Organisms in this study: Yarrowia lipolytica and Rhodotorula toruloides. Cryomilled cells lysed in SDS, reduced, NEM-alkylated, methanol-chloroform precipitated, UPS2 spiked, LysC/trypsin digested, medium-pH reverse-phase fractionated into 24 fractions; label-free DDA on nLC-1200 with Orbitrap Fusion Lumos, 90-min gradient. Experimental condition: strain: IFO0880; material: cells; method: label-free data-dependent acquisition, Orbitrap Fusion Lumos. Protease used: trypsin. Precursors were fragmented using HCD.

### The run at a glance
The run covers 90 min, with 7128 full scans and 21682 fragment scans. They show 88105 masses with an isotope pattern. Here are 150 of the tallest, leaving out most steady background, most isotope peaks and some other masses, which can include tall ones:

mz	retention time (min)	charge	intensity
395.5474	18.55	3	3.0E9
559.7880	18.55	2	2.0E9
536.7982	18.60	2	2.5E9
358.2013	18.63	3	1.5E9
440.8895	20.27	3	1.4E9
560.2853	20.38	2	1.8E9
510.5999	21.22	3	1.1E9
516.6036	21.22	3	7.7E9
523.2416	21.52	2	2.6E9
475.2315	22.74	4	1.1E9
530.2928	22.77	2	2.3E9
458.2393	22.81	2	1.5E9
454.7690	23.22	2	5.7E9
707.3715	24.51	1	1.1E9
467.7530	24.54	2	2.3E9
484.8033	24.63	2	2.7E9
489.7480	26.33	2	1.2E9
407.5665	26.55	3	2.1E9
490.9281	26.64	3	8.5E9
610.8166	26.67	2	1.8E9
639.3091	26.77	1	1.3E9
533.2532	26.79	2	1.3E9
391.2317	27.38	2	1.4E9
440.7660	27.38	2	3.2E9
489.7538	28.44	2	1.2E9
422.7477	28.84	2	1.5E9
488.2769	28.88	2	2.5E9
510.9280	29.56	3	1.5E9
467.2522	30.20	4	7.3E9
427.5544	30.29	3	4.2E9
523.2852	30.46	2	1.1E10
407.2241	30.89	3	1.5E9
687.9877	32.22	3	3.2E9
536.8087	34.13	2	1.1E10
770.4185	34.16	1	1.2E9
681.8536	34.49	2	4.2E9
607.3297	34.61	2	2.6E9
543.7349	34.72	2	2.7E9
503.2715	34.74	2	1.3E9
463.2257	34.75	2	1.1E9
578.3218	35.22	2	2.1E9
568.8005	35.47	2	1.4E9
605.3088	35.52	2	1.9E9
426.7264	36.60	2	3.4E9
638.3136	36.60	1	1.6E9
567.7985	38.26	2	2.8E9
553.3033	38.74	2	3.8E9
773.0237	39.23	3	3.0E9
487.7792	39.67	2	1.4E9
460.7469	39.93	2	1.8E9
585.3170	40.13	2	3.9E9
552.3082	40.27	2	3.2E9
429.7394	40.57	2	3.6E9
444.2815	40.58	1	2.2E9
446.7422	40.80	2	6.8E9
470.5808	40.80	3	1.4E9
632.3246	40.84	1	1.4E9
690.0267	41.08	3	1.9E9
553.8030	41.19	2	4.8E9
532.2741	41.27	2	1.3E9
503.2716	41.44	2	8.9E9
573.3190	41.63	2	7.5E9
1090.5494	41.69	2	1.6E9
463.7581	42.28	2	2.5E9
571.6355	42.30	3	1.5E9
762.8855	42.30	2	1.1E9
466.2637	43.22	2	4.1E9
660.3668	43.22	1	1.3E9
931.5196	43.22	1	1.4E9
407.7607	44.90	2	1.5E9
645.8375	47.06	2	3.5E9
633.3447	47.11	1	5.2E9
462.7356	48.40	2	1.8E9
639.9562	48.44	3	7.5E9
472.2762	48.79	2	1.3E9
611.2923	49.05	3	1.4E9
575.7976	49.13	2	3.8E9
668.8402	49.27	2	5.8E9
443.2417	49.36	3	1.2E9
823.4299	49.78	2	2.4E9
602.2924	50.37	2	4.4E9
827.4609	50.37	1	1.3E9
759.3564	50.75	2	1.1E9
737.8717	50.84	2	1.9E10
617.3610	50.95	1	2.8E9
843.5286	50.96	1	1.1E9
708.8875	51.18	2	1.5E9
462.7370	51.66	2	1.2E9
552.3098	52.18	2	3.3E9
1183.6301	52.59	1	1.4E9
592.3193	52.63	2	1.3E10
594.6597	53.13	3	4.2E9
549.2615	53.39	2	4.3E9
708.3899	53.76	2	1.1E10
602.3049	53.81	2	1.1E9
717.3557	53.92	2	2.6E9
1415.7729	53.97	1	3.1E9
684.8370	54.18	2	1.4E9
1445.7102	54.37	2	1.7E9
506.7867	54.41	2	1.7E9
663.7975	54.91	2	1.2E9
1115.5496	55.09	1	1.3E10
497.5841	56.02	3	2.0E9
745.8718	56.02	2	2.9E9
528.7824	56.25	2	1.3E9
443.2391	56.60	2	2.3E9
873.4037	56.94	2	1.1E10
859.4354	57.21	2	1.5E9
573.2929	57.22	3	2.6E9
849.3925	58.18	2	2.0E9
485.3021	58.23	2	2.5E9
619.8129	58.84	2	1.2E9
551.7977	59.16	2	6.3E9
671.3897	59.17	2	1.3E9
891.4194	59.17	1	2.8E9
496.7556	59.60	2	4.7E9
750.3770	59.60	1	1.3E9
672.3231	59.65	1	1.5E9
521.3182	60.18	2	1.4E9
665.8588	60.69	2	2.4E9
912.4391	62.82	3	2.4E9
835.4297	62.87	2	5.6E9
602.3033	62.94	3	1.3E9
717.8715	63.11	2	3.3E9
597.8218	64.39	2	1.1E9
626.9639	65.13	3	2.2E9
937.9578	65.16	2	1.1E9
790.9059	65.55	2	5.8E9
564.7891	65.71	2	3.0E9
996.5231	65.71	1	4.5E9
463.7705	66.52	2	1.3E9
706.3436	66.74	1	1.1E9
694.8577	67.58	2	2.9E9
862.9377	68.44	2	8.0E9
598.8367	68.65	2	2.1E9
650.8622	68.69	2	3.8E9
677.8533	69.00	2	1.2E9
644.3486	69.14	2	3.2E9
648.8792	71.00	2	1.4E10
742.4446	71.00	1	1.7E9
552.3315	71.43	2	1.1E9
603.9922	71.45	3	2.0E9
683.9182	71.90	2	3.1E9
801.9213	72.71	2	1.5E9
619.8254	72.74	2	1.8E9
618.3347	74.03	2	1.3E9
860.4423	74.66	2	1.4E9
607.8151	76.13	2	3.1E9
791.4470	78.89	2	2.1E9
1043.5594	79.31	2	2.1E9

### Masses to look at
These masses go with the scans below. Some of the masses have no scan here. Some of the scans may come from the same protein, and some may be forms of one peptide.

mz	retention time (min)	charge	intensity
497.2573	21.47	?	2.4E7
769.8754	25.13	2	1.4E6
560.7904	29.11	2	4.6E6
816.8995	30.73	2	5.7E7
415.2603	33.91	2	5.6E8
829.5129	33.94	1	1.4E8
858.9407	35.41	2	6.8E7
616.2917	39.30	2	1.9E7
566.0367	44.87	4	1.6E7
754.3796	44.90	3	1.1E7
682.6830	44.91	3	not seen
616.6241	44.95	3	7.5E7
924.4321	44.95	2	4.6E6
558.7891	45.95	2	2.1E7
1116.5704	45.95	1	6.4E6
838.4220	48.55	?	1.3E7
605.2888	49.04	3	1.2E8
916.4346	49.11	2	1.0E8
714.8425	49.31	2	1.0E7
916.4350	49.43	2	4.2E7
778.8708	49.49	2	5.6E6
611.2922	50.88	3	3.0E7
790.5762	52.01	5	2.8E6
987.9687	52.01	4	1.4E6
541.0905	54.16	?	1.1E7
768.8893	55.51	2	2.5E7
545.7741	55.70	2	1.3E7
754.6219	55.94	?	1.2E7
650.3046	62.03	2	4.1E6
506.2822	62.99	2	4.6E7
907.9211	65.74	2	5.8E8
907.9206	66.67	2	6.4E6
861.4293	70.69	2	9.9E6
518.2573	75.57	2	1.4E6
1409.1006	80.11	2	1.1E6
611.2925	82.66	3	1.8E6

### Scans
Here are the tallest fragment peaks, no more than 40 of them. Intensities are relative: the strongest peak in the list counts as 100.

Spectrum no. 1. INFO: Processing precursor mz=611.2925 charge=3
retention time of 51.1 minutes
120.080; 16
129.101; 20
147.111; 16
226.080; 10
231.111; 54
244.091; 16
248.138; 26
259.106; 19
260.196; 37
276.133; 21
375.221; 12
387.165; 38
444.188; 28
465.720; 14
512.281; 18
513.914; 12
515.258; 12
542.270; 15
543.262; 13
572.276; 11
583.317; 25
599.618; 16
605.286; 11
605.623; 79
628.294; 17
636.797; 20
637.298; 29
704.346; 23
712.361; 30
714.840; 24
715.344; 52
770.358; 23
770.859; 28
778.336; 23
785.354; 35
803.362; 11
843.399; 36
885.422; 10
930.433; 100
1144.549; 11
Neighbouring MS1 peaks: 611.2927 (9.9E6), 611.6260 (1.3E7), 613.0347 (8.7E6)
Assignment: QFQGVENVSMEAHDLK (confidence 0.99)
Peak annotations: 120.080 = immonium F, 129.101 = y1-H2O+, 147.111 = y1+, 226.080 = internal EN-H2O, 244.091 = internal EN, 248.138 = a2+, 259.106 = b2-NH3+, 260.196 = y2+, 276.133 = b2+, 375.221 = y3+, 387.165 = b3-NH3+, 444.188 = b4-NH3+, 465.720 = y8++, 512.281 = y4+, 515.258 = y9++, 542.270 = b5-H2O+, 572.276 = y10++, 583.317 = y5+, 605.286 = precursor-H2O+++, 636.797 = y11++, 637.298 = y11++ isotope, 712.361 = y6+, 714.840 = y13++, 770.358 = y14-NH3++, 770.859 = y14-NH3++ isotope, 785.354 = b7-H2O+, 803.362 = b7+, 843.399 = y7+, 930.433 = y8+

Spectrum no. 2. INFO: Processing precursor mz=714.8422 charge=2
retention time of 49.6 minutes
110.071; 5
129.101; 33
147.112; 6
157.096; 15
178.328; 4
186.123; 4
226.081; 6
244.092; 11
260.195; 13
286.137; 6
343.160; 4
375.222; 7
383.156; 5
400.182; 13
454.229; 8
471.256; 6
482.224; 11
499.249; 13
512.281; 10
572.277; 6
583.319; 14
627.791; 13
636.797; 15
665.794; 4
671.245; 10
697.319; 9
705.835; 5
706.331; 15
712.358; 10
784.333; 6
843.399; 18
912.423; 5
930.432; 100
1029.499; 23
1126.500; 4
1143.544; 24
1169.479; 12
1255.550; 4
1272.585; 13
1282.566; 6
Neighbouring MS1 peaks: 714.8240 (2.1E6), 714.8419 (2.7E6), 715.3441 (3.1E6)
Relative to scan 1, the neutral mass is about 403.19 Da lighter. Shared peaks include scan 1's y3+, y4+, y5+, y6+, y7+, y8+, y10++ and y11++. Shifted by that mass: that scan's b7+ to 400.182 (b4+ here).
Assignment: GVENVSMEAHDLK (confidence 0.99)
Peak annotations: 110.071 = immonium H, 129.101 = a2+, 147.112 = y1+, 157.096 = b2+, 226.081 = internal EN-H2O, 244.092 = internal EN, 260.195 = y2+, 286.137 = b3+, 343.160 = internal VEN, 375.222 = y3+, 383.156 = b4-NH3+, 400.182 = b4+, 471.256 = a5+, 482.224 = b5-NH3+, 499.249 = b5+, 512.281 = y4+, 572.277 = y10++, 583.319 = y5+, 627.791 = y11-H2O++, 636.797 = y11++, 705.835 = precursor-H2O++, 706.331 = precursor-NH3++, 712.358 = y6+, 843.399 = y7+, 912.423 = y8-H2O+, 930.432 = y8+, 1029.499 = y9+, 1143.544 = y10+, 1169.479 = b11+, 1255.550 = y11-NH3+, 1272.585 = y11+, 1282.566 = b12+

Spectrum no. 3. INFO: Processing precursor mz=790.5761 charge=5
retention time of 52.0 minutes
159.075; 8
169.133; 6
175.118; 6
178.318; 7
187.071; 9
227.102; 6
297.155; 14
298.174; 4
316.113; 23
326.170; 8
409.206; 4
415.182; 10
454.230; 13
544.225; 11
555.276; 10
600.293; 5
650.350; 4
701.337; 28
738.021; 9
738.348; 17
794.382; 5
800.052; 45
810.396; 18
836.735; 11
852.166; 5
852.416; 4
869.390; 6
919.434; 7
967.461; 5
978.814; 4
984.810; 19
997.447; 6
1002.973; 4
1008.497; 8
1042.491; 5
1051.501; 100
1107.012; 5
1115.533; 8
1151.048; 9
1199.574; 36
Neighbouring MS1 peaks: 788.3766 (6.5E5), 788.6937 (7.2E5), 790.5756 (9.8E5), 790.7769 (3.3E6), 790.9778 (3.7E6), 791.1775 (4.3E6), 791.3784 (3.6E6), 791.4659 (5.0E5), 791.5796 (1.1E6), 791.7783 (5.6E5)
Assignment: DAEVEPEVQPVTEQPAQPAAQDQRPVHTHVFC[Nethylmaleimide]DR (confidence 0.90)
Peak annotations: 159.075 = a2+, 175.118 = y1+, 187.071 = b2+, 227.102 = internal EP, 297.155 = internal QPA, 298.174 = internal PVT, 316.113 = b3+, 326.170 = internal VEP, 415.182 = b4+, 454.230 = internal PEVQ, 544.225 = b5+, 555.276 = internal PVTEQ, 650.350 = internal PEVQPV, 701.337 = y17+++, 800.052 = y20+++, 810.396 = y12++, 869.390 = b8+, 919.434 = y23+++, 967.461 = y15++, 984.810 = y25+++, 997.447 = b9+, 1002.973 = y16++, 1042.491 = y17-H2O++, 1051.501 = y17++, 1107.012 = y18-NH3++, 1115.533 = y18++, 1151.048 = y19++, 1199.574 = y20++

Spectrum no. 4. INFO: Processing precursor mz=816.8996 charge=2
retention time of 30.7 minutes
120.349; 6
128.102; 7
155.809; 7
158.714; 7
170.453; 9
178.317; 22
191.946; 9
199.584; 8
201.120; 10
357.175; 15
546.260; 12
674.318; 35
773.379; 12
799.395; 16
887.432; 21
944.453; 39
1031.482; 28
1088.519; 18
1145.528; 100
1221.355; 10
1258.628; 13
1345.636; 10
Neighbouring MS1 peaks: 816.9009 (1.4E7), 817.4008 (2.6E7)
Assignment: LSSSLGGSGGGVGAGGEQR (confidence 0.99)
Peak annotations: 201.120 = b2+, 357.175 = b4-H2O+, 546.260 = y5+, 674.318 = y7+, 773.379 = y8+, 887.432 = y10+, 944.453 = y11+, 1031.482 = y12+, 1088.519 = y13+, 1145.528 = y14+, 1258.628 = y15+, 1345.636 = y16+

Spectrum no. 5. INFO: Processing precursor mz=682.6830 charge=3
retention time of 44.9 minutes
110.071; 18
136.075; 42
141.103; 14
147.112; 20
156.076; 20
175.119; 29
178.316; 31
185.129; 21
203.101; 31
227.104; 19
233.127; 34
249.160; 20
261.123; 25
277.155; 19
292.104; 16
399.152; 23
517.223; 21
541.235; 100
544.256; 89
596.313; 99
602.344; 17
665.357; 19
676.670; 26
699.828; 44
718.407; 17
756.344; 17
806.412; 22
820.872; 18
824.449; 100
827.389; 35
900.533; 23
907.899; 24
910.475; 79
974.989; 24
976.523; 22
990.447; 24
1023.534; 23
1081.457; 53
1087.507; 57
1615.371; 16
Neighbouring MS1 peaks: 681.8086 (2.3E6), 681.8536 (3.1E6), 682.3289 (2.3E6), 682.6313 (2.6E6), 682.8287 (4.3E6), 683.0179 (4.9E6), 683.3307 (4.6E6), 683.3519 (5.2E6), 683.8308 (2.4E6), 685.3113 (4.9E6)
Assignment: PEGDPDREHLSQAVQVIR (confidence 0.90)
Peak annotations: 110.071 = immonium H, 175.119 = y1+, 227.104 = b2+, 399.152 = b4+, 517.223 = b9++, 676.670 = precursor-H2O+++, 718.407 = y12++, 824.449 = y14++, 900.533 = y8+, 910.475 = y16++, 974.989 = y17++

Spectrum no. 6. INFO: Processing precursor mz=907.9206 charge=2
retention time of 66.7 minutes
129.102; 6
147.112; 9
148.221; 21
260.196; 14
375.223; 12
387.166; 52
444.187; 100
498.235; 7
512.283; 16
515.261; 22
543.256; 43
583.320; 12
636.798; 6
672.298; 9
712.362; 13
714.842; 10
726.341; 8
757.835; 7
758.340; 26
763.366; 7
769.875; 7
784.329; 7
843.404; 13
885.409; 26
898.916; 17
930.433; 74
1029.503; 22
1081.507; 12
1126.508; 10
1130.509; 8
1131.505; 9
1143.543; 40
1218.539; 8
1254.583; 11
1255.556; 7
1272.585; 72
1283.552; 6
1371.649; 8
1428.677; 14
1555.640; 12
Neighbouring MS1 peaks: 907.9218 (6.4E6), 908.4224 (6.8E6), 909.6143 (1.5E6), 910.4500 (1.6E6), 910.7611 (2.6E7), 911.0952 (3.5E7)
Against scan 1, this peptide measures about 17.03 Da lighter. Shared peaks include scan 1's y3+, y4+, y5+, y6+, y7+, y8+, y11++ and y13++.
Assignment: [Gln->pyro-Glu]-QFQGVENVSMEAHDLK (confidence 0.99)
Peak annotations: 129.102 = y1-H2O+, 147.112 = y1+, 260.196 = y2+, 375.223 = y3+, 387.166 = b3+, 444.187 = b4+, 512.283 = y4+, 515.261 = a5+, 543.256 = b5+, 583.320 = y5+, 636.798 = y11++, 672.298 = b6+, 712.362 = y6+, 714.842 = y13++, 843.404 = y7+, 885.409 = b8+, 898.916 = precursor-H2O++, 930.433 = y8+, 1029.503 = y9+, 1126.508 = y10-NH3+, 1143.543 = y10+, 1254.583 = y11-H2O+, 1255.556 = y11-NH3+, 1272.585 = y11+, 1371.649 = y12+, 1428.677 = y13+, 1555.640 = b14+

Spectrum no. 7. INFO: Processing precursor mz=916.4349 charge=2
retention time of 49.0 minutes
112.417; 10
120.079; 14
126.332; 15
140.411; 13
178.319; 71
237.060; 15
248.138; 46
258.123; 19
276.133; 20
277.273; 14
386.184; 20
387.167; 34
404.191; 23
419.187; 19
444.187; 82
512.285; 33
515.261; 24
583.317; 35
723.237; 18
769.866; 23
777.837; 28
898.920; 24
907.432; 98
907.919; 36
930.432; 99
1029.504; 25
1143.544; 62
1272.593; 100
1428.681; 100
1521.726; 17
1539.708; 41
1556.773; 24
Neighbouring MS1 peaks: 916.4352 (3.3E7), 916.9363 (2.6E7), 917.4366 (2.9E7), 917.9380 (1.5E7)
The same neutral mass as scan 1, in a different charge state, but 2 min earlier. Recurring here: scan 1's b2+, y4+, y5+, y8+ and y9++.
Assignment: QFQGVENVSMEAHDLK (confidence 0.99)
Peak annotations: 120.079 = immonium F, 248.138 = a2+, 258.123 = b2-H2O+, 276.133 = b2+, 386.184 = b3-H2O+, 387.167 = b3-NH3+, 404.191 = b3+, 444.187 = b4-NH3+, 512.285 = y4+, 515.261 = y9++, 583.317 = y5+, 769.866 = y14-H2O++, 777.837 = b14-H2O++, 907.432 = precursor-H2O++, 907.919 = precursor-NH3++, 930.432 = y8+, 1029.504 = y9+, 1143.544 = y10+, 1272.593 = y11+, 1428.681 = y13+, 1539.708 = y14-NH3+

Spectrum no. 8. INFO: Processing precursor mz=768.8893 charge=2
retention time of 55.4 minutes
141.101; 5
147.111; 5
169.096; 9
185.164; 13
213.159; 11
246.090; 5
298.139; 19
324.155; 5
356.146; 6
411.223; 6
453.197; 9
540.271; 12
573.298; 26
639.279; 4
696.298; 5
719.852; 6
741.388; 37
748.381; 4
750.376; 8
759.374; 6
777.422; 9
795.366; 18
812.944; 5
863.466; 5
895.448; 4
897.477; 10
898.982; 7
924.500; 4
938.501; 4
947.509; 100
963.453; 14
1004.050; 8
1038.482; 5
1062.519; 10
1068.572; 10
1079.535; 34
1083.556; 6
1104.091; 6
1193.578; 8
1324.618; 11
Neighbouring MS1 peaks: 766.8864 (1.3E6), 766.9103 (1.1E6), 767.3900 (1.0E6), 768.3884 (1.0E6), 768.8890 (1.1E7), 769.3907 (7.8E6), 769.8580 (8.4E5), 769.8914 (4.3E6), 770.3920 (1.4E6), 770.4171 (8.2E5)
Assignment: VIMNPSFNVGTTEK (confidence 0.90)
Peak annotations: 147.111 = y1+, 185.164 = a2+, 213.159 = b2+, 540.271 = y10++, 748.381 = y7+, 895.448 = y8+, 1079.535 = y10+, 1193.578 = y11+, 1324.618 = y12+

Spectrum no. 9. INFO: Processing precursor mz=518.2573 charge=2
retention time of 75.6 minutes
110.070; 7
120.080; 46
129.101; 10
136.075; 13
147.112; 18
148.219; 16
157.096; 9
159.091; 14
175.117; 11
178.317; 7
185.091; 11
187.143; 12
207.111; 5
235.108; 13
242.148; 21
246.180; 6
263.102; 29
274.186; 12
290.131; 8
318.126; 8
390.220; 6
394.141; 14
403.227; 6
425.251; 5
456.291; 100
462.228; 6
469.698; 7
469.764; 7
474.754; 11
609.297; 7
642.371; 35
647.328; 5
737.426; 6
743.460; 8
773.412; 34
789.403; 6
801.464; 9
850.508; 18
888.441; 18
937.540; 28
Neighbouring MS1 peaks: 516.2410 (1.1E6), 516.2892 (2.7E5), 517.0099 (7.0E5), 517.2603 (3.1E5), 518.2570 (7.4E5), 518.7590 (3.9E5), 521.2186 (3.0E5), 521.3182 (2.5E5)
Assignment: FDMWPALR (confidence 0.99)
Peak annotations: 120.080 = immonium F, 159.091 = immonium W, 175.117 = y1+, 235.108 = a2+, 263.102 = b2+, 290.131 = internal MW-CO, 318.126 = internal MW, 394.141 = b3+, 456.291 = y4+, 642.371 = y5+, 773.412 = y6+, 888.441 = y7+

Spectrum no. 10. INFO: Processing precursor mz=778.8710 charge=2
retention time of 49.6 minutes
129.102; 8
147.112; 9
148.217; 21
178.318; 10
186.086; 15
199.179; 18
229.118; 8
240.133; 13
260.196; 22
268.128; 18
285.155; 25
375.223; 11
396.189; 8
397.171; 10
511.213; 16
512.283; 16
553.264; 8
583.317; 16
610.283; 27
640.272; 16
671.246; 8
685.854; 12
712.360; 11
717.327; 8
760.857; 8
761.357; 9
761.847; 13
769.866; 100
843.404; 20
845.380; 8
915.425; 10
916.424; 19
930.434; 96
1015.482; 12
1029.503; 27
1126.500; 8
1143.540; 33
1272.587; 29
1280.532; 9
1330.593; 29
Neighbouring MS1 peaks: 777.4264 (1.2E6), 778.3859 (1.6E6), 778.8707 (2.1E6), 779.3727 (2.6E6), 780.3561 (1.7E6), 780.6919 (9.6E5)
Against scan 2, this peptide measures about 128.06 Da heavier. Shared peaks include scan 2's y4+, y5+, y6+, y7+, y8+, y9+, y10+ and y11+. Moved by the same mass: scan 2's b2+ to 285.155 (b3+ here).
Assignment: QGVENVSMEAHDLK (confidence 0.99)
Peak annotations: 129.102 = y1-H2O+, 147.112 = y1+, 186.086 = b2+, 229.118 = internal VE, 260.196 = y2+, 268.128 = b3-NH3+, 285.155 = b3+, 375.223 = y3+, 396.189 = b4-H2O+, 397.171 = b4-NH3+, 511.213 = b5-NH3+, 512.283 = y4+, 583.317 = y5+, 610.283 = b6-NH3+, 640.272 = b12-H2O++, 712.360 = y6+, 769.866 = precursor-H2O++, 843.404 = y7+, 845.380 = b8+, 930.434 = y8+, 1029.503 = y9+, 1143.540 = y10+, 1272.587 = y11+, 1280.532 = b12-NH3+

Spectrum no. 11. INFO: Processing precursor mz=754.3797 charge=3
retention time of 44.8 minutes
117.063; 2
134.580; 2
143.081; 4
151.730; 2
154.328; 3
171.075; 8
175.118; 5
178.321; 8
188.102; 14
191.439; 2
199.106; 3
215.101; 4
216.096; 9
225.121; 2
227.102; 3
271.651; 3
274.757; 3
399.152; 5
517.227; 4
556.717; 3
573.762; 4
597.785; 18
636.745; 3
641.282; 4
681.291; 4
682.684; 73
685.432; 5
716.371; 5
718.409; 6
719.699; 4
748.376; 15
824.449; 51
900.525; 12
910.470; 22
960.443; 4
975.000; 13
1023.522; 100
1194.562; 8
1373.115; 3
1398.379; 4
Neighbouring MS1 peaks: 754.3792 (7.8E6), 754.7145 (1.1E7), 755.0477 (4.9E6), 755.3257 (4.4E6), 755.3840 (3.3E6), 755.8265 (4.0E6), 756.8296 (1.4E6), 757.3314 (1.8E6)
Against scan 5, the neutral mass is about 215.09 Da heavier. Shared peaks include that scan's y1+, y8+, y12++, y14++, y16++ and y17++.
Assignment: NTPEGDPDREHLSQAVQVIR (confidence 0.90)
Peak annotations: 175.118 = y1+, 188.102 = a2+, 199.106 = internal TP, 216.096 = b2+, 227.102 = internal PE, 399.152 = internal PEGD, 682.684 = y18+++, 685.432 = y6+, 718.409 = y12++, 748.376 = precursor-H2O+++, 824.449 = y14++, 900.525 = y8+, 910.470 = y16++, 975.000 = y17++, 1023.522 = y18++

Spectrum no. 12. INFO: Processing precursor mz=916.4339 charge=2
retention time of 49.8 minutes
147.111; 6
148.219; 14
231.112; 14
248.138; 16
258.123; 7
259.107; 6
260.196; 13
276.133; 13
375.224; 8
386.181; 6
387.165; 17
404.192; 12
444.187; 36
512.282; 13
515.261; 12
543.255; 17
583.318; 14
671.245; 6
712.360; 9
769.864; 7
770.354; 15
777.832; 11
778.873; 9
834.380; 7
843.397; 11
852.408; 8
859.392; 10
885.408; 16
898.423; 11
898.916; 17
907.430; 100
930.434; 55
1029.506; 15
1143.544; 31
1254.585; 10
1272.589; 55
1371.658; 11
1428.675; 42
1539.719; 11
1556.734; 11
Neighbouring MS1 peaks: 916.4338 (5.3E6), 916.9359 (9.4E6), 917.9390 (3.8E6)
Same precursor as scan 7. The peaks in common include scan 7's b3+, y4+, y5+, y8+, y9+, y10+, y11+ and y13+.
Assignment: QFQGVENVSMEAHDLK (confidence 0.99)
Peak annotations: 147.111 = y1+, 248.138 = a2+, 258.123 = b2-H2O+, 259.107 = b2-NH3+, 260.196 = y2+, 276.133 = b2+, 375.224 = y3+, 386.181 = b3-H2O+, 387.165 = b3-NH3+, 404.192 = b3+, 444.187 = b4-NH3+, 512.282 = y4+, 543.255 = b5-NH3+, 583.318 = y5+, 712.360 = y6+, 769.864 = y14-H2O++, 770.354 = y14-NH3++, 777.832 = b14-H2O++, 778.873 = y14++, 834.380 = b15-H2O++, 843.397 = y7+, 852.408 = y15++, 885.408 = b8-NH3+, 907.430 = precursor-H2O++, 930.434 = y8+, 1029.506 = y9+, 1143.544 = y10+, 1254.585 = y11-H2O+, 1272.589 = y11+, 1371.658 = y12+, 1428.675 = y13+, 1539.719 = y14-NH3+, 1556.734 = y14+

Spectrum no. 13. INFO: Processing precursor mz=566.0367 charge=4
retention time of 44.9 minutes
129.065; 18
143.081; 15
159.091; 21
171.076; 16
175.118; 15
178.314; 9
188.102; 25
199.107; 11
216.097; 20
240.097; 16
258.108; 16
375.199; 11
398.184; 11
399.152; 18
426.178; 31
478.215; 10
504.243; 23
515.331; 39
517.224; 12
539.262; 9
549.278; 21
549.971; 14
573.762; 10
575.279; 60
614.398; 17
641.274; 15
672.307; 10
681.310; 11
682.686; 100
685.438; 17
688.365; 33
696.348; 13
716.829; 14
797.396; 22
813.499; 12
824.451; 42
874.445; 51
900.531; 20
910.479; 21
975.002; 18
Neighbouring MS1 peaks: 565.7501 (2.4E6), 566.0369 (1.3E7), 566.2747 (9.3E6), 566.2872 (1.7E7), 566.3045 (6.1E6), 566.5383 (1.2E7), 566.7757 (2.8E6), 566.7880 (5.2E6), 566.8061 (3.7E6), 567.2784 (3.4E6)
The same neutral mass as scan 11, in a different charge state and at about the same time. Shared peaks include that scan's b2+, y1+, y6+, y8+, y14++, y16++, y17++ and y18+++.
Assignment: NTPEGDPDREHLSQAVQVIR (confidence 0.99)
Peak annotations: 175.118 = y1+, 188.102 = a2+, 199.107 = internal TP, 216.097 = b2+, 399.152 = internal PEGD, 515.331 = y4+, 549.971 = y14+++, 614.398 = y5+, 672.307 = b12-H2O++, 681.310 = b12++, 682.686 = y18+++, 685.438 = y6+, 696.348 = b19+++, 813.499 = y7+, 824.451 = y14++, 900.531 = y8+, 910.479 = y16++, 975.002 = y17++

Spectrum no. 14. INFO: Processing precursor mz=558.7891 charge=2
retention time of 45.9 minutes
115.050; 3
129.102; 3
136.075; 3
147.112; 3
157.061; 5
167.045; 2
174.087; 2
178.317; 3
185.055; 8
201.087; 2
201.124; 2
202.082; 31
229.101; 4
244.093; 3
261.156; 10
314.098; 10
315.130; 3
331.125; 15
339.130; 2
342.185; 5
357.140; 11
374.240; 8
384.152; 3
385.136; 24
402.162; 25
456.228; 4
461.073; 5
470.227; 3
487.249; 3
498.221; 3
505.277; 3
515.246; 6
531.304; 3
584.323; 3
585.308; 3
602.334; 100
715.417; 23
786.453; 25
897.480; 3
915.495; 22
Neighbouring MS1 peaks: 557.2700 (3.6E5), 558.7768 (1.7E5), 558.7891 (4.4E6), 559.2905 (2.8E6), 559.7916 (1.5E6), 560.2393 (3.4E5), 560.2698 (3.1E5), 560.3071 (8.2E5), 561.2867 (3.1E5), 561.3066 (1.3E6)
Assignment: SNEAIPMINK (confidence 0.99)
Peak annotations: 129.102 = y1-H2O+, 147.112 = y1+, 174.087 = a2+, 185.055 = b2-NH3+, 201.087 = internal EA, 202.082 = b2+, 229.101 = internal PM, 244.093 = internal NE, 261.156 = y2+, 314.098 = b3-NH3+, 315.130 = internal NEA, 331.125 = b3+, 342.185 = internal IPM, 374.240 = y3+, 384.152 = b4-H2O+, 385.136 = b4-NH3+, 402.162 = b4+, 456.228 = internal PMIN, 487.249 = a5+, 498.221 = b5-NH3+, 505.277 = y4+, 515.246 = b5+, 585.308 = y5-NH3+, 602.334 = y5+, 715.417 = y6+, 786.453 = y7+, 897.480 = y8-H2O+, 915.495 = y8+

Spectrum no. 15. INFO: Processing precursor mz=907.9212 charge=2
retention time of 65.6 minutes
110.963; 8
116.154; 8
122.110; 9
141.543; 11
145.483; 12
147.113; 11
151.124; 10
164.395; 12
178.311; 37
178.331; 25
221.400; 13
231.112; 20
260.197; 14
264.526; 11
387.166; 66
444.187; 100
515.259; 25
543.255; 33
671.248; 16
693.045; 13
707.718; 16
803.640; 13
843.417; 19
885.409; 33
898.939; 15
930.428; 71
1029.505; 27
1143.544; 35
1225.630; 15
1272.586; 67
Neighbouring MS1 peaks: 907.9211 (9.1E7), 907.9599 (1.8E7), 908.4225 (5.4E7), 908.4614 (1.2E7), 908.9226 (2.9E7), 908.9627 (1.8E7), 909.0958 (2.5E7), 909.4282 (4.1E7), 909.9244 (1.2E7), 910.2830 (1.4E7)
Same precursor as scan 6. Recurring here: scan 6's b5+, b8+, y1+, y2+, y8+, y9+, y10+ and y11+.
Assignment: [Gln->pyro-Glu]-QFQGVENVSMEAHDLK (confidence 0.99)
Peak annotations: 147.113 = y1+, 231.112 = a2+, 260.197 = y2+, 387.166 = b3+, 444.187 = b4+, 515.259 = y9++, 543.255 = b5+, 885.409 = b8+, 930.428 = y8+, 1029.505 = y9+, 1143.544 = y10+, 1272.586 = y11+

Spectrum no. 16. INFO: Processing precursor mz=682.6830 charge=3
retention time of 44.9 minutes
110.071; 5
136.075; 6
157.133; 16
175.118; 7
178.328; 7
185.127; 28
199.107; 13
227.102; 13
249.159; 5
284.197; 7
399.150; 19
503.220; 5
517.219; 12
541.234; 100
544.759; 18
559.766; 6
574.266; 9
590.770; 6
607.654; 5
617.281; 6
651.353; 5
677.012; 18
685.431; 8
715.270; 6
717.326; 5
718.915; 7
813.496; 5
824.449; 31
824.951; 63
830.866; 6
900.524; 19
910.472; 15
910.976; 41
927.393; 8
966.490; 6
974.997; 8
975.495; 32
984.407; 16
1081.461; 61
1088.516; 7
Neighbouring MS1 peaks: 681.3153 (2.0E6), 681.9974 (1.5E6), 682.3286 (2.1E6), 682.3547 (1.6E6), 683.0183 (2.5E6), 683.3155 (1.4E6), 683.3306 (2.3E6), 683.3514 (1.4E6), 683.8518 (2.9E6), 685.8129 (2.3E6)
Same precursor as scan 5 and at about the same time. Recurring here: that scan's b2+, b4+, b9++, y1+, y8+, y14++, y16++ and y17++.
Assignment: PEGDPDREHLSQAVQVIR (confidence 0.90)
Peak annotations: 110.071 = immonium H, 175.118 = y1+, 199.107 = a2+, 227.102 = b2+, 399.150 = b4+, 517.219 = b9++, 617.281 = b11++, 677.012 = precursor-NH3+++, 685.431 = y6+, 813.496 = y7+, 824.449 = y14++, 900.524 = y8+, 910.472 = y16++, 966.490 = y17-NH3++, 974.997 = y17++

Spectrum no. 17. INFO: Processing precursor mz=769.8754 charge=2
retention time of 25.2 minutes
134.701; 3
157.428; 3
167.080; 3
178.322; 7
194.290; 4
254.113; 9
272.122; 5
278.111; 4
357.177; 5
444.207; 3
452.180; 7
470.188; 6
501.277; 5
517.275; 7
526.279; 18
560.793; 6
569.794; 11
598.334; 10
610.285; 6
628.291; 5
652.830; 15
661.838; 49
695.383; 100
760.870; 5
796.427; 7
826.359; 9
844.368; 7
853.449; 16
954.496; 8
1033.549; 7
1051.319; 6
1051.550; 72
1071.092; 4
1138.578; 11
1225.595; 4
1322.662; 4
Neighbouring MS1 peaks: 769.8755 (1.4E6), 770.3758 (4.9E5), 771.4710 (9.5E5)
Assignment: ESPSSPTGTPPPGATR (confidence 0.99)
Peak annotations: 254.113 = internal SPS-H2O, 272.122 = internal SPS, 357.177 = internal PTGT, 470.188 = b5-H2O+, 501.277 = y5+, 517.275 = y11-H2O++, 526.279 = y11++, 560.793 = y12-H2O++, 569.794 = y12++, 598.334 = y6+, 652.830 = y14-H2O++, 661.838 = y14++, 695.383 = y7+, 760.870 = precursor-H2O++, 796.427 = y8+, 826.359 = b9-H2O+, 844.368 = b9+, 853.449 = y9+, 954.496 = y10+, 1033.549 = y11-H2O+, 1051.550 = y11+, 1138.578 = y12+, 1322.662 = y14+

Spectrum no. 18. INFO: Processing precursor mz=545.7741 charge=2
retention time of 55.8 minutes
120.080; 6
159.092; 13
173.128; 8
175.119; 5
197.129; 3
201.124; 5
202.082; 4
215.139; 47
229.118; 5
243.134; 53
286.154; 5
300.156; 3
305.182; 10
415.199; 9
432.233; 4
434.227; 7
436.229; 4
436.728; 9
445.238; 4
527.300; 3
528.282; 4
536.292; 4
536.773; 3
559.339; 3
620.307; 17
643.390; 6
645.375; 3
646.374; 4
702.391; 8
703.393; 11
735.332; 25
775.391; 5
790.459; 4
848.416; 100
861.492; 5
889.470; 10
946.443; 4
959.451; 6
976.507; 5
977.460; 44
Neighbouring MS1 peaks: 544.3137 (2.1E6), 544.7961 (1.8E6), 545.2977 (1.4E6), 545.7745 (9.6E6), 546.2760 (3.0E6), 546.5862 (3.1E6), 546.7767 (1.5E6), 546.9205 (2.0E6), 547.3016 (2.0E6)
Assignment: IQ[Deamidated]LDWETGK (confidence 0.99)
Peak annotations: 159.092 = immonium W, 201.124 = internal LD-CO, 215.139 = a2+, 229.118 = internal LD, 243.134 = b2+, 305.182 = y3+, 415.199 = internal LDW, 434.227 = y4+, 536.773 = precursor-H2O++, 620.307 = y5+, 735.332 = y6+, 848.416 = y7+, 959.451 = y8-H2O+, 977.460 = y8+

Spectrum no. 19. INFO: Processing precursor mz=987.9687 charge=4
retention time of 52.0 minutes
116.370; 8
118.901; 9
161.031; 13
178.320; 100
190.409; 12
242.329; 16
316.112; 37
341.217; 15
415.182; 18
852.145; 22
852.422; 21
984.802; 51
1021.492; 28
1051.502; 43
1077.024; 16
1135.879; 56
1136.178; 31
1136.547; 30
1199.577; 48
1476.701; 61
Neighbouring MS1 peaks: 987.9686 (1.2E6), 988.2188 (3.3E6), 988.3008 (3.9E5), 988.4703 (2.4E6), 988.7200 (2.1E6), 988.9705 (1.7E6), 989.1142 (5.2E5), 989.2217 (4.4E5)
The same neutral mass as scan 3, in a different charge state and at about the same time. The peaks in common include scan 3's b3+, b4+, y17++, y20++ and y25+++.
Assignment: DAEVEPEVQPVTEQPAQPAAQDQRPVHTHVFC[Nethylmaleimide]DR (confidence 0.60)
Peak annotations: 316.112 = b3+, 415.182 = b4+, 984.802 = y25+++, 1051.502 = y17++, 1135.879 = y29+++, 1199.577 = y20++, 1476.701 = y25++

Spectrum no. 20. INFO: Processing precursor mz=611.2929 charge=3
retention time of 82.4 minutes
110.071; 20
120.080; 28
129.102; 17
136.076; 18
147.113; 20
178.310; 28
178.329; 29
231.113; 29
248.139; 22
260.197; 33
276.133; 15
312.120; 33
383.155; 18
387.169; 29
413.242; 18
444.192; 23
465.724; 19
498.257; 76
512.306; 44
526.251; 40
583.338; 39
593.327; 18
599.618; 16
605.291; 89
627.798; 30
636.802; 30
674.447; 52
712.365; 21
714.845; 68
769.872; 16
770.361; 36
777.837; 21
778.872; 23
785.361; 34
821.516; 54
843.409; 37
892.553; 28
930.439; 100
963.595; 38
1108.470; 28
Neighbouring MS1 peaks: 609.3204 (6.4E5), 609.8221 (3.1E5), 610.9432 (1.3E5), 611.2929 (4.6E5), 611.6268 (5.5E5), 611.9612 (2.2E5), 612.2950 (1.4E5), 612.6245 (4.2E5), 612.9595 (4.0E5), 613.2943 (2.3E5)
Same precursor as scan 1, but 31 min later. The peaks in common include that scan's y1+, y2+, y6+, y7+, y8+, y8++, y11++ and y13++.
Assignment: QFQGVENVSMEAHDLK (confidence 0.99)
Peak annotations: 110.071 = immonium H, 120.080 = immonium F, 129.102 = y1-H2O+, 147.113 = y1+, 248.139 = a2+, 260.197 = y2+, 276.133 = b2+, 387.169 = b3-NH3+, 444.192 = b4-NH3+, 465.724 = y8++, 605.291 = precursor-H2O+++, 627.798 = y11-H2O++, 636.802 = y11++, 712.365 = y6+, 714.845 = y13++, 769.872 = y14-H2O++, 770.361 = y14-NH3++, 777.837 = b14-H2O++, 778.872 = y14++, 785.361 = b7-H2O+, 843.409 = y7+, 930.439 = y8+

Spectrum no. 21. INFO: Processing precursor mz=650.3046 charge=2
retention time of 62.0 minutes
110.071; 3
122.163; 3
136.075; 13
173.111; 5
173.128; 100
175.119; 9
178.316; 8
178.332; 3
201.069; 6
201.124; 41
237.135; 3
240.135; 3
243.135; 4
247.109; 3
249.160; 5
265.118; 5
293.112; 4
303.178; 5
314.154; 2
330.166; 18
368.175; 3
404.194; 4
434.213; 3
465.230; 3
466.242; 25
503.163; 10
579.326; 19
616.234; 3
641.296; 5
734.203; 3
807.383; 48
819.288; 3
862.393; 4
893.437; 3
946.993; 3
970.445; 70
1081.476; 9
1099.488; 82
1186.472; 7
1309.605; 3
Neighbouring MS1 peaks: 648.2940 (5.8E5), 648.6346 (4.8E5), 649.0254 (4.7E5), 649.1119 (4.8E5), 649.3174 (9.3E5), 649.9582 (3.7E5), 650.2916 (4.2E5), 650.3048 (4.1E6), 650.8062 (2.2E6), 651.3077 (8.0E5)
Assignment: SLEYC[Nethylmaleimide]IYQR (confidence 0.99)
Peak annotations: 136.075 = immonium Y, 173.128 = a2+, 175.119 = y1+, 201.124 = b2+, 243.135 = internal LE, 265.118 = internal EY-CO, 293.112 = internal EY, 303.178 = y2+, 330.166 = b3+, 404.194 = y5++, 466.242 = y3+, 579.326 = y4+, 641.296 = precursor-H2O++, 807.383 = y5+, 970.445 = y6+, 1081.476 = y7-H2O+, 1099.488 = y7+

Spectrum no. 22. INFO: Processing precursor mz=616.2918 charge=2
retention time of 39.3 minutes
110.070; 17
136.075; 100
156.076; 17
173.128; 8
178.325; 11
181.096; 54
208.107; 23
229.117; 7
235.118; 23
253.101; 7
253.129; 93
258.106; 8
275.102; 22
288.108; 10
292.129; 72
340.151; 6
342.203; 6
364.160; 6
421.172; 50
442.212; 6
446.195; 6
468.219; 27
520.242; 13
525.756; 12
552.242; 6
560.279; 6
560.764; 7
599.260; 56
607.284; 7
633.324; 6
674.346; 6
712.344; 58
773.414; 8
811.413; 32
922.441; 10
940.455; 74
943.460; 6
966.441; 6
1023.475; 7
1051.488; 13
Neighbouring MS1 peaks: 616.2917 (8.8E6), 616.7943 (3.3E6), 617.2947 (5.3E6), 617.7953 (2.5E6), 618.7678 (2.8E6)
Assignment: YQEVIMSQPH (confidence 0.99)
Peak annotations: 110.070 = immonium H, 136.075 = immonium Y, 156.076 = y1+, 229.117 = internal EV, 235.118 = y2-H2O+, 253.129 = y2+, 275.102 = b2-NH3+, 292.129 = b2+, 342.203 = internal EVI, 364.160 = y3-NH3+, 421.172 = b3+, 468.219 = y4+, 520.242 = b4+, 525.756 = y9-H2O++, 599.260 = y5+, 607.284 = precursor-H2O++, 633.324 = b5+, 712.344 = y6+, 811.413 = y7+, 922.441 = y8-H2O+, 940.455 = y8+, 1051.488 = y9-NH3+

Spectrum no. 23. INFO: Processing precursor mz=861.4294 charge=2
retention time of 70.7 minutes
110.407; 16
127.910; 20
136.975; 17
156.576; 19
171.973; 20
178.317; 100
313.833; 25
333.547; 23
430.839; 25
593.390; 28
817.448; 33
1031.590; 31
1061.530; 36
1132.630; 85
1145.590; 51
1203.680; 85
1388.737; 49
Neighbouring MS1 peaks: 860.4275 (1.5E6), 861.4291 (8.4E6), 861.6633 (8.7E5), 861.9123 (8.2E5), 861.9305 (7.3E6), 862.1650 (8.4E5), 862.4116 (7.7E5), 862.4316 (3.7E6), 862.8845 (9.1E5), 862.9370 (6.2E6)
Assignment: ADM[Oxidation]GGAATTLSAAWAIAK (confidence 0.90)
Peak annotations: 817.448 = y8+, 1031.590 = y10+, 1132.630 = y11+, 1203.680 = y12+, 1388.737 = y15+

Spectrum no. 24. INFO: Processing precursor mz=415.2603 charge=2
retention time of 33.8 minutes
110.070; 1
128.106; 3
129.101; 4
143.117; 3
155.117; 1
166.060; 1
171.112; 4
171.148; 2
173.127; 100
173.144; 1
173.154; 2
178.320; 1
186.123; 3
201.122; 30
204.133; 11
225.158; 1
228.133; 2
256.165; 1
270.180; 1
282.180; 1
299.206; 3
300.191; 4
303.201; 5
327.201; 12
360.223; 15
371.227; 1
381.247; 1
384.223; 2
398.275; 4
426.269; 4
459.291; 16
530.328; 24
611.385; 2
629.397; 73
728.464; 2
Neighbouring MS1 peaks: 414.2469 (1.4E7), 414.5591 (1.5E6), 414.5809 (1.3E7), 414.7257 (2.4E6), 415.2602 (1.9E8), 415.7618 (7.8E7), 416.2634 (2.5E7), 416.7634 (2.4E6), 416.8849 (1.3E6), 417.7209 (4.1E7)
Assignment: TVVAVGVGK (confidence 0.99)
Peak annotations: 129.101 = y1-H2O+, 143.117 = internal VA-CO, 171.112 = internal VA, 173.127 = a2+, 186.123 = y2-H2O+, 201.122 = b2+, 204.133 = y2+, 228.133 = internal AVG, 256.165 = internal VGV, 270.180 = internal VVA, 282.180 = b3-H2O+, 300.191 = b3+, 303.201 = y3+, 327.201 = internal VAVG, 360.223 = y4+, 371.227 = b4+, 459.291 = y5+, 530.328 = y6+, 629.397 = y7+, 728.464 = y8+

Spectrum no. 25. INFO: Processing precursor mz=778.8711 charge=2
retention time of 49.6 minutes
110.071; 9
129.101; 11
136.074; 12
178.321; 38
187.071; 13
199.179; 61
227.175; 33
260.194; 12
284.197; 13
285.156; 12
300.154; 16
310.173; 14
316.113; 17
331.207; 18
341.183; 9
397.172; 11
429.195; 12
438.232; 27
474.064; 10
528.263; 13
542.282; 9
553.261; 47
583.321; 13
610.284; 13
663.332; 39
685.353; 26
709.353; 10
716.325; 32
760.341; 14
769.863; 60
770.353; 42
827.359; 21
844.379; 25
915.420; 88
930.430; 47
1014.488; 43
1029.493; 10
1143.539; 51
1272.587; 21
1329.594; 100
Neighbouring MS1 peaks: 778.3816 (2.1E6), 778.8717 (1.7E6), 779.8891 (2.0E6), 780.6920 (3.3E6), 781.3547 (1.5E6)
The same precursor as scan 10 and at about the same time. Shared peaks include that scan's b3+, y2+, y5+, y8+, y9+, y10+ and y11+.
Assignment: QGVENVSMEAHDLK (confidence 0.90)
Peak annotations: 110.071 = immonium H, 129.101 = y1-H2O+, 260.194 = y2+, 285.156 = b3+, 397.172 = b4-NH3+, 583.321 = y5+, 610.284 = b6-NH3+, 769.863 = precursor-H2O++, 770.353 = precursor-NH3++, 827.359 = b8-H2O+, 930.430 = y8+, 1029.493 = y9+, 1143.539 = y10+, 1272.587 = y11+

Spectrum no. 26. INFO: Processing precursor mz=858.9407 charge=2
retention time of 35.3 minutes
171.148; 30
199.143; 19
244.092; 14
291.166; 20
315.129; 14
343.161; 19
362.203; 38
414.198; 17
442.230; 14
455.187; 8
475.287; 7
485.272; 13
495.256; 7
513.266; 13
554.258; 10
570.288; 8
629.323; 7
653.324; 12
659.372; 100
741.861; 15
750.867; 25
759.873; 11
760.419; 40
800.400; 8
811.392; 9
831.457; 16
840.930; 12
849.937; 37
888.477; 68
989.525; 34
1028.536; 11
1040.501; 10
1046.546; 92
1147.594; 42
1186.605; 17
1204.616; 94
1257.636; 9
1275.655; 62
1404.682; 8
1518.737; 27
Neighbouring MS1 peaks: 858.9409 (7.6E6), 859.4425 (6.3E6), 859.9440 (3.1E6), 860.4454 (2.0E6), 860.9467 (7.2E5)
Assignment: VVGGEAGTGTGATPSIAGSK (confidence 0.99)
Peak annotations: 171.148 = a2+, 199.143 = b2+, 244.092 = internal GGE, 291.166 = y3+, 315.129 = internal GGEA, 343.161 = internal VGGE, 362.203 = y4+, 442.230 = b5+, 475.287 = y5+, 485.272 = a6+, 495.256 = b6-H2O+, 513.266 = b6+, 570.288 = b7+, 629.323 = y15-H2O++, 653.324 = b8-H2O+, 659.372 = y7+, 750.867 = y18-H2O++, 759.873 = y18++, 760.419 = y8+, 800.400 = y19-H2O++, 811.392 = b10-H2O+, 831.457 = y9+, 849.937 = precursor-H2O++, 888.477 = y10+, 989.525 = y11+, 1028.536 = y12-H2O+, 1040.501 = b13-H2O+, 1046.546 = y12+, 1147.594 = y13+, 1186.605 = y14-H2O+, 1204.616 = y14+, 1257.636 = y15-H2O+, 1275.655 = y15+, 1518.737 = y18+

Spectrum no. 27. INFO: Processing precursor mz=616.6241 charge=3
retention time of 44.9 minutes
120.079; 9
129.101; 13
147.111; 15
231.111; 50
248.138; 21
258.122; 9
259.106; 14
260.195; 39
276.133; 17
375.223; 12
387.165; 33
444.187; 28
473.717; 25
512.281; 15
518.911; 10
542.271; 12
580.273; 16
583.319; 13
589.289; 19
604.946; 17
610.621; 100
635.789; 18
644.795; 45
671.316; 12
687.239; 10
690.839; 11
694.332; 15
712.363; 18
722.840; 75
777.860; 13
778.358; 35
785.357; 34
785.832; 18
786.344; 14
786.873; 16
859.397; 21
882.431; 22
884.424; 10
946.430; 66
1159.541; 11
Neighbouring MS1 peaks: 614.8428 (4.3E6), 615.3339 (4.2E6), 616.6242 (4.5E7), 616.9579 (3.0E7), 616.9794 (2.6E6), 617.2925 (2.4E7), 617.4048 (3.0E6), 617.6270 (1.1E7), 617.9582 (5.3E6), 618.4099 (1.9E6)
Relative to scan 20, the neutral mass is about 15.99 Da heavier. The peaks in common include that scan's b2+, y1+, y2+ and y6+. Shifted by that mass, divided by the ion's charge: scan 20's y7+ to 859.397, y8+ to 946.430, y8++ to 473.717, y11++ to 644.795, y13++ to 722.840.
Assignment: QFQGVENVSM[Oxidation]EAHDLK (confidence 0.99)
Peak annotations: 120.079 = immonium F, 129.101 = y1-H2O+, 147.111 = y1+, 248.138 = a2+, 258.122 = b2-H2O+, 259.106 = b2-NH3+, 260.195 = y2+, 276.133 = b2+, 375.223 = y3+, 387.165 = b3-NH3+, 444.187 = b4-NH3+, 473.717 = y8++, 512.281 = y4+, 542.271 = b5-H2O+, 580.273 = y10++, 583.319 = y5+, 610.621 = precursor-H2O+++, 635.789 = y11-H2O++, 644.795 = y11++, 671.316 = b6-H2O+, 690.839 = y13-CH4SO++, 694.332 = y12++, 712.363 = y6+, 722.840 = y13++, 777.860 = y14-H2O++, 778.358 = y14-NH3++, 785.357 = b7-H2O+, 785.832 = b14-H2O++, 786.344 = b7-NH3+, 786.873 = y14++, 859.397 = y7+, 882.431 = y8-CH4SO+, 884.424 = b8-H2O+, 946.430 = y8+, 1159.541 = y10+

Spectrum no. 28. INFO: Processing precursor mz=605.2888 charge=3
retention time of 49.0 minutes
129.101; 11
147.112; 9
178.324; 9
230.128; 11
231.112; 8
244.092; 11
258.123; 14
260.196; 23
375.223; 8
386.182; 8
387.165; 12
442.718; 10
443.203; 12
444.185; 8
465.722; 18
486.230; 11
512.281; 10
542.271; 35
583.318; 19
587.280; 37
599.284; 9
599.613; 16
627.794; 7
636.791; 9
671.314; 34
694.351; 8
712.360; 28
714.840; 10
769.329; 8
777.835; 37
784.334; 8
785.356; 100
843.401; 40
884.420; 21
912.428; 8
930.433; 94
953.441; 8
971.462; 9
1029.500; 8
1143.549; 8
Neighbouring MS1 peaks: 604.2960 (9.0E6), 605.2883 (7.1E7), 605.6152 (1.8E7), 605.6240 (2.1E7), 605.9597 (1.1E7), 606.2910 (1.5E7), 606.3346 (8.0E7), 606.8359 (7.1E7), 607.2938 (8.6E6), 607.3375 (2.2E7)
Assignment: unassigned

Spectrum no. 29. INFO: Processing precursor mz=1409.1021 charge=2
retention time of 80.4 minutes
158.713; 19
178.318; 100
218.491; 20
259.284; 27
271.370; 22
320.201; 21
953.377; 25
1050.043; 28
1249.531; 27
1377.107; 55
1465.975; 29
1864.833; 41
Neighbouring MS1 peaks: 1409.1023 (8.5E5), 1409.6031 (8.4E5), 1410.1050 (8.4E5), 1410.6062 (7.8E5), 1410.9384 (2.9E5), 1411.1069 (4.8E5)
Assignment: M[Oxidation]PLDEGYMPQINYTGMDLC[Nethylmaleimide]NTGGR (confidence 0.35); else MPLDEGYM[Oxidation]PQINYTGMDLC[Nethylmaleimide]NTGGR (confidence 0.20)
Localization is not certain.
Peak annotations for the first candidate: 953.377 = b8+, 1249.531 = y11+, 1377.107 = precursor-CH4SO++, 1864.833 = y16+

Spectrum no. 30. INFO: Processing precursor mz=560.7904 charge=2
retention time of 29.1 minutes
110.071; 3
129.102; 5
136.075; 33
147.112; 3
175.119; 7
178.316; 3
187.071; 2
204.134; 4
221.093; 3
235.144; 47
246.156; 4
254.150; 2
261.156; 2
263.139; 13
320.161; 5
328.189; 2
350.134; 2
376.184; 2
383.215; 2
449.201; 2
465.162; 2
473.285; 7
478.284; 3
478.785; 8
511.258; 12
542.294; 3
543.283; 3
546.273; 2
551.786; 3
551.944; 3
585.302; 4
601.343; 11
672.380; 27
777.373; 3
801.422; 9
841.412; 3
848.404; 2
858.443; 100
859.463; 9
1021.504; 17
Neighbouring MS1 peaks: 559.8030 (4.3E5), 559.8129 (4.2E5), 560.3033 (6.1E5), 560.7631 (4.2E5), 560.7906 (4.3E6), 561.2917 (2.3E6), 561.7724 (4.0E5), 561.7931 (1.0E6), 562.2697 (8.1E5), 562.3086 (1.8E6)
Assignment: VYGEAQNLAR (confidence 0.99)
Peak annotations: 136.075 = immonium Y, 175.119 = y1+, 187.071 = internal GE, 221.093 = internal YG, 235.144 = a2+, 246.156 = y2+, 263.139 = b2+, 320.161 = b3+, 350.134 = internal YGE, 449.201 = b4+, 473.285 = y4+, 511.258 = y9++, 551.786 = precursor-H2O++, 601.343 = y5+, 672.380 = y6+, 801.422 = y7+, 841.412 = y8-NH3+, 858.443 = y8+, 1021.504 = y9+

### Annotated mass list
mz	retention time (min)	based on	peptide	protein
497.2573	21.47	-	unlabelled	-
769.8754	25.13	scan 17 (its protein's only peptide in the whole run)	ESPSSPTGTPPPGATR	Calcipressin-domain containing protein (A0A2S9ZZT6) (rests on one peptide)
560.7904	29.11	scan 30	VYGEAQNLAR	Cytosol aminopeptidase family, catalytic domain-domain containing protein (A0A2T0AFA6)
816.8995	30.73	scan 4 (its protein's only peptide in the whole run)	LSSSLGGSGGGVGAGGEQR	BY PROTMAP: gi|342320177|gb|EGU12119.1| WD-repeat-containing protein [Rhodotorula glutinis ATCC 204091] (A0A0K3CR65) (rests on one peptide)
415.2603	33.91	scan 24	TVVAVGVGK	Cytosol aminopeptidase family, catalytic domain-domain containing protein (A0A2T0AFA6)
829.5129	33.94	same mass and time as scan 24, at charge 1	TVVAVGVGK	Cytosol aminopeptidase family, catalytic domain-domain containing protein (A0A2T0AFA6)
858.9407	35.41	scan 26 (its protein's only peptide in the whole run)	VVGGEAGTGTGATPSIAGSK	FGENESH: predicted gene_29.1 protein (A0A0K3CWE4) (rests on one peptide)
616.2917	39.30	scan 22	YQEVIMSQPH	RHTO0S06e10704g1_1 (A0A061B3D4)
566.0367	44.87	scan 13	NTPEGDPDREHLSQAVQVIR	BY PROTMAP: gi|472587266|gb|EMS24765.1| Rho guanyl-nucleotide exchange factor [Rhodosporidium toruloides NP11] gi|647401193|emb|CDR47273.1| RHTO0S14e01354g1_1 [Rhodosporidium toruloides] (A0A0K3CAF9)
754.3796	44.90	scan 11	NTPEGDPDREHLSQAVQVIR	BY PROTMAP: gi|472587266|gb|EMS24765.1| Rho guanyl-nucleotide exchange factor [Rhodosporidium toruloides NP11] gi|647401193|emb|CDR47273.1| RHTO0S14e01354g1_1 [Rhodosporidium toruloides] (A0A0K3CAF9)
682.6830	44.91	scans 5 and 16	PEGDPDREHLSQAVQVIR	BY PROTMAP: gi|472587266|gb|EMS24765.1| Rho guanyl-nucleotide exchange factor [Rhodosporidium toruloides NP11] gi|647401193|emb|CDR47273.1| RHTO0S14e01354g1_1 [Rhodosporidium toruloides] (A0A0K3CAF9)
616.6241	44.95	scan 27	QFQGVENVSM[Oxidation]EAHDLK	Cytosol aminopeptidase family, catalytic domain-domain containing protein (A0A2T0AFA6)
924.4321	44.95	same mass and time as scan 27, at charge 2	QFQGVENVSM[Oxidation]EAHDLK	Cytosol aminopeptidase family, catalytic domain-domain containing protein (A0A2T0AFA6)
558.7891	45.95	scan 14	SNEAIPMINK	Structural maintenance of chromosomes protein (A0A2T0AAX7)
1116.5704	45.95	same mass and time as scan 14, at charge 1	SNEAIPMINK	Structural maintenance of chromosomes protein (A0A2T0AAX7)
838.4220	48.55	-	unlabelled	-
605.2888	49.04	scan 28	unlabelled	-
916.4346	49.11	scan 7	QFQGVENVSMEAHDLK	Cytosol aminopeptidase family, catalytic domain-domain containing protein (A0A2T0AFA6)
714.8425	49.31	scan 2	GVENVSMEAHDLK	Cytosol aminopeptidase family, catalytic domain-domain containing protein (A0A2T0AFA6)
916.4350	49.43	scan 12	QFQGVENVSMEAHDLK	Cytosol aminopeptidase family, catalytic domain-domain containing protein (A0A2T0AFA6)
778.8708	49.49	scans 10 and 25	QGVENVSMEAHDLK	Cytosol aminopeptidase family, catalytic domain-domain containing protein (A0A2T0AFA6)
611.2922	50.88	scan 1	QFQGVENVSMEAHDLK	Cytosol aminopeptidase family, catalytic domain-domain containing protein (A0A2T0AFA6)
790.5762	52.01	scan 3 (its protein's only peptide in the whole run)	DAEVEPEVQPVTEQPAQPAAQDQRPVHTHVFC[Nethylmaleimide]DR	ZZ-type domain-containing protein (A0A0K3CMQ8) (rests on one peptide)
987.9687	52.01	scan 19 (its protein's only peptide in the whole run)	DAEVEPEVQPVTEQPAQPAAQDQRPVHTHVFC[Nethylmaleimide]DR (uncertain)	ZZ-type domain-containing protein (A0A0K3CMQ8), if the peptide is right (rests on one peptide)
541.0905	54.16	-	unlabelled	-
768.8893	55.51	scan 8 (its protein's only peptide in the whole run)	VIMNPSFNVGTTEK	FGENESH: predicted gene_11.262 protein (A0A0K3CN61) (rests on one peptide)
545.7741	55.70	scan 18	IQ[Deamidated]LDWETGK	Cytosol aminopeptidase family, catalytic domain-domain containing protein (A0A2T0AFA6)
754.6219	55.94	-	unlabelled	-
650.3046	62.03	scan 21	SLEYC[Nethylmaleimide]IYQR	Structural maintenance of chromosomes protein (A0A2T0AAX7)
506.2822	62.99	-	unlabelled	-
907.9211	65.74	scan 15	[Gln->pyro-Glu]-QFQGVENVSMEAHDLK	Cytosol aminopeptidase family, catalytic domain-domain containing protein (A0A2T0AFA6)
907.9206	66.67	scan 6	[Gln->pyro-Glu]-QFQGVENVSMEAHDLK	Cytosol aminopeptidase family, catalytic domain-domain containing protein (A0A2T0AFA6)
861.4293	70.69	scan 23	ADM[Oxidation]GGAATTLSAAWAIAK	Cytosol aminopeptidase family, catalytic domain-domain containing protein (A0A2T0AFA6)
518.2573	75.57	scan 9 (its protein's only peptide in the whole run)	FDMWPALR	BY PROTMAP: gi|342320602|gb|EGU12541.1| Proteophosphoglycan 5 [Rhodotorula glutinis ATCC 204091] (A0A0K3C6S8) (rests on one peptide)
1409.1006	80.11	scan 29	M[Oxidation]PLDEGYMPQINYTGMDLC[Nethylmaleimide]NTGGR (only a guess)	Cytosol aminopeptidase family, catalytic domain-domain containing protein (A0A2T0AFA6), if the peptide is right
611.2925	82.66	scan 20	QFQGVENVSMEAHDLK	Cytosol aminopeptidase family, catalytic domain-domain containing protein (A0A2T0AFA6)

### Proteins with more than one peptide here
- Scans 1, 2, 6, 7, 10, 12, 15, 18, 20, 23, 24, 25, 27 and 30: 7 peptides of Cytosol aminopeptidase family, catalytic domain-domain containing protein (AAT19DRAFT_12096, A0A2T0AFA6). These scans cover residues 73-81, 178-196, 218-233 and 299-316 of its 526 residues. Scan 29 may belong here too.
- Scans 5, 11, 13 and 16: 2 peptides of BY PROTMAP: gi|472587266|gb|EMS24765.1| Rho guanyl-nucleotide exchange factor [Rhodosporidium toruloides NP11] gi|647401193|emb|CDR47273.1| RHTO0S14e01354g1_1 [Rhodosporidium toruloides] (FGENESH: predicted gene_2.555, A0A0K3CAF9). These scans cover residues 780-799 of its 1387 residues.
- Scans 14 and 21: 2 peptides of Structural maintenance of chromosomes protein (AAT19DRAFT_14182, A0A2T0AAX7). These scans cover residues 257-265 and 630-639 of its 1246 residues.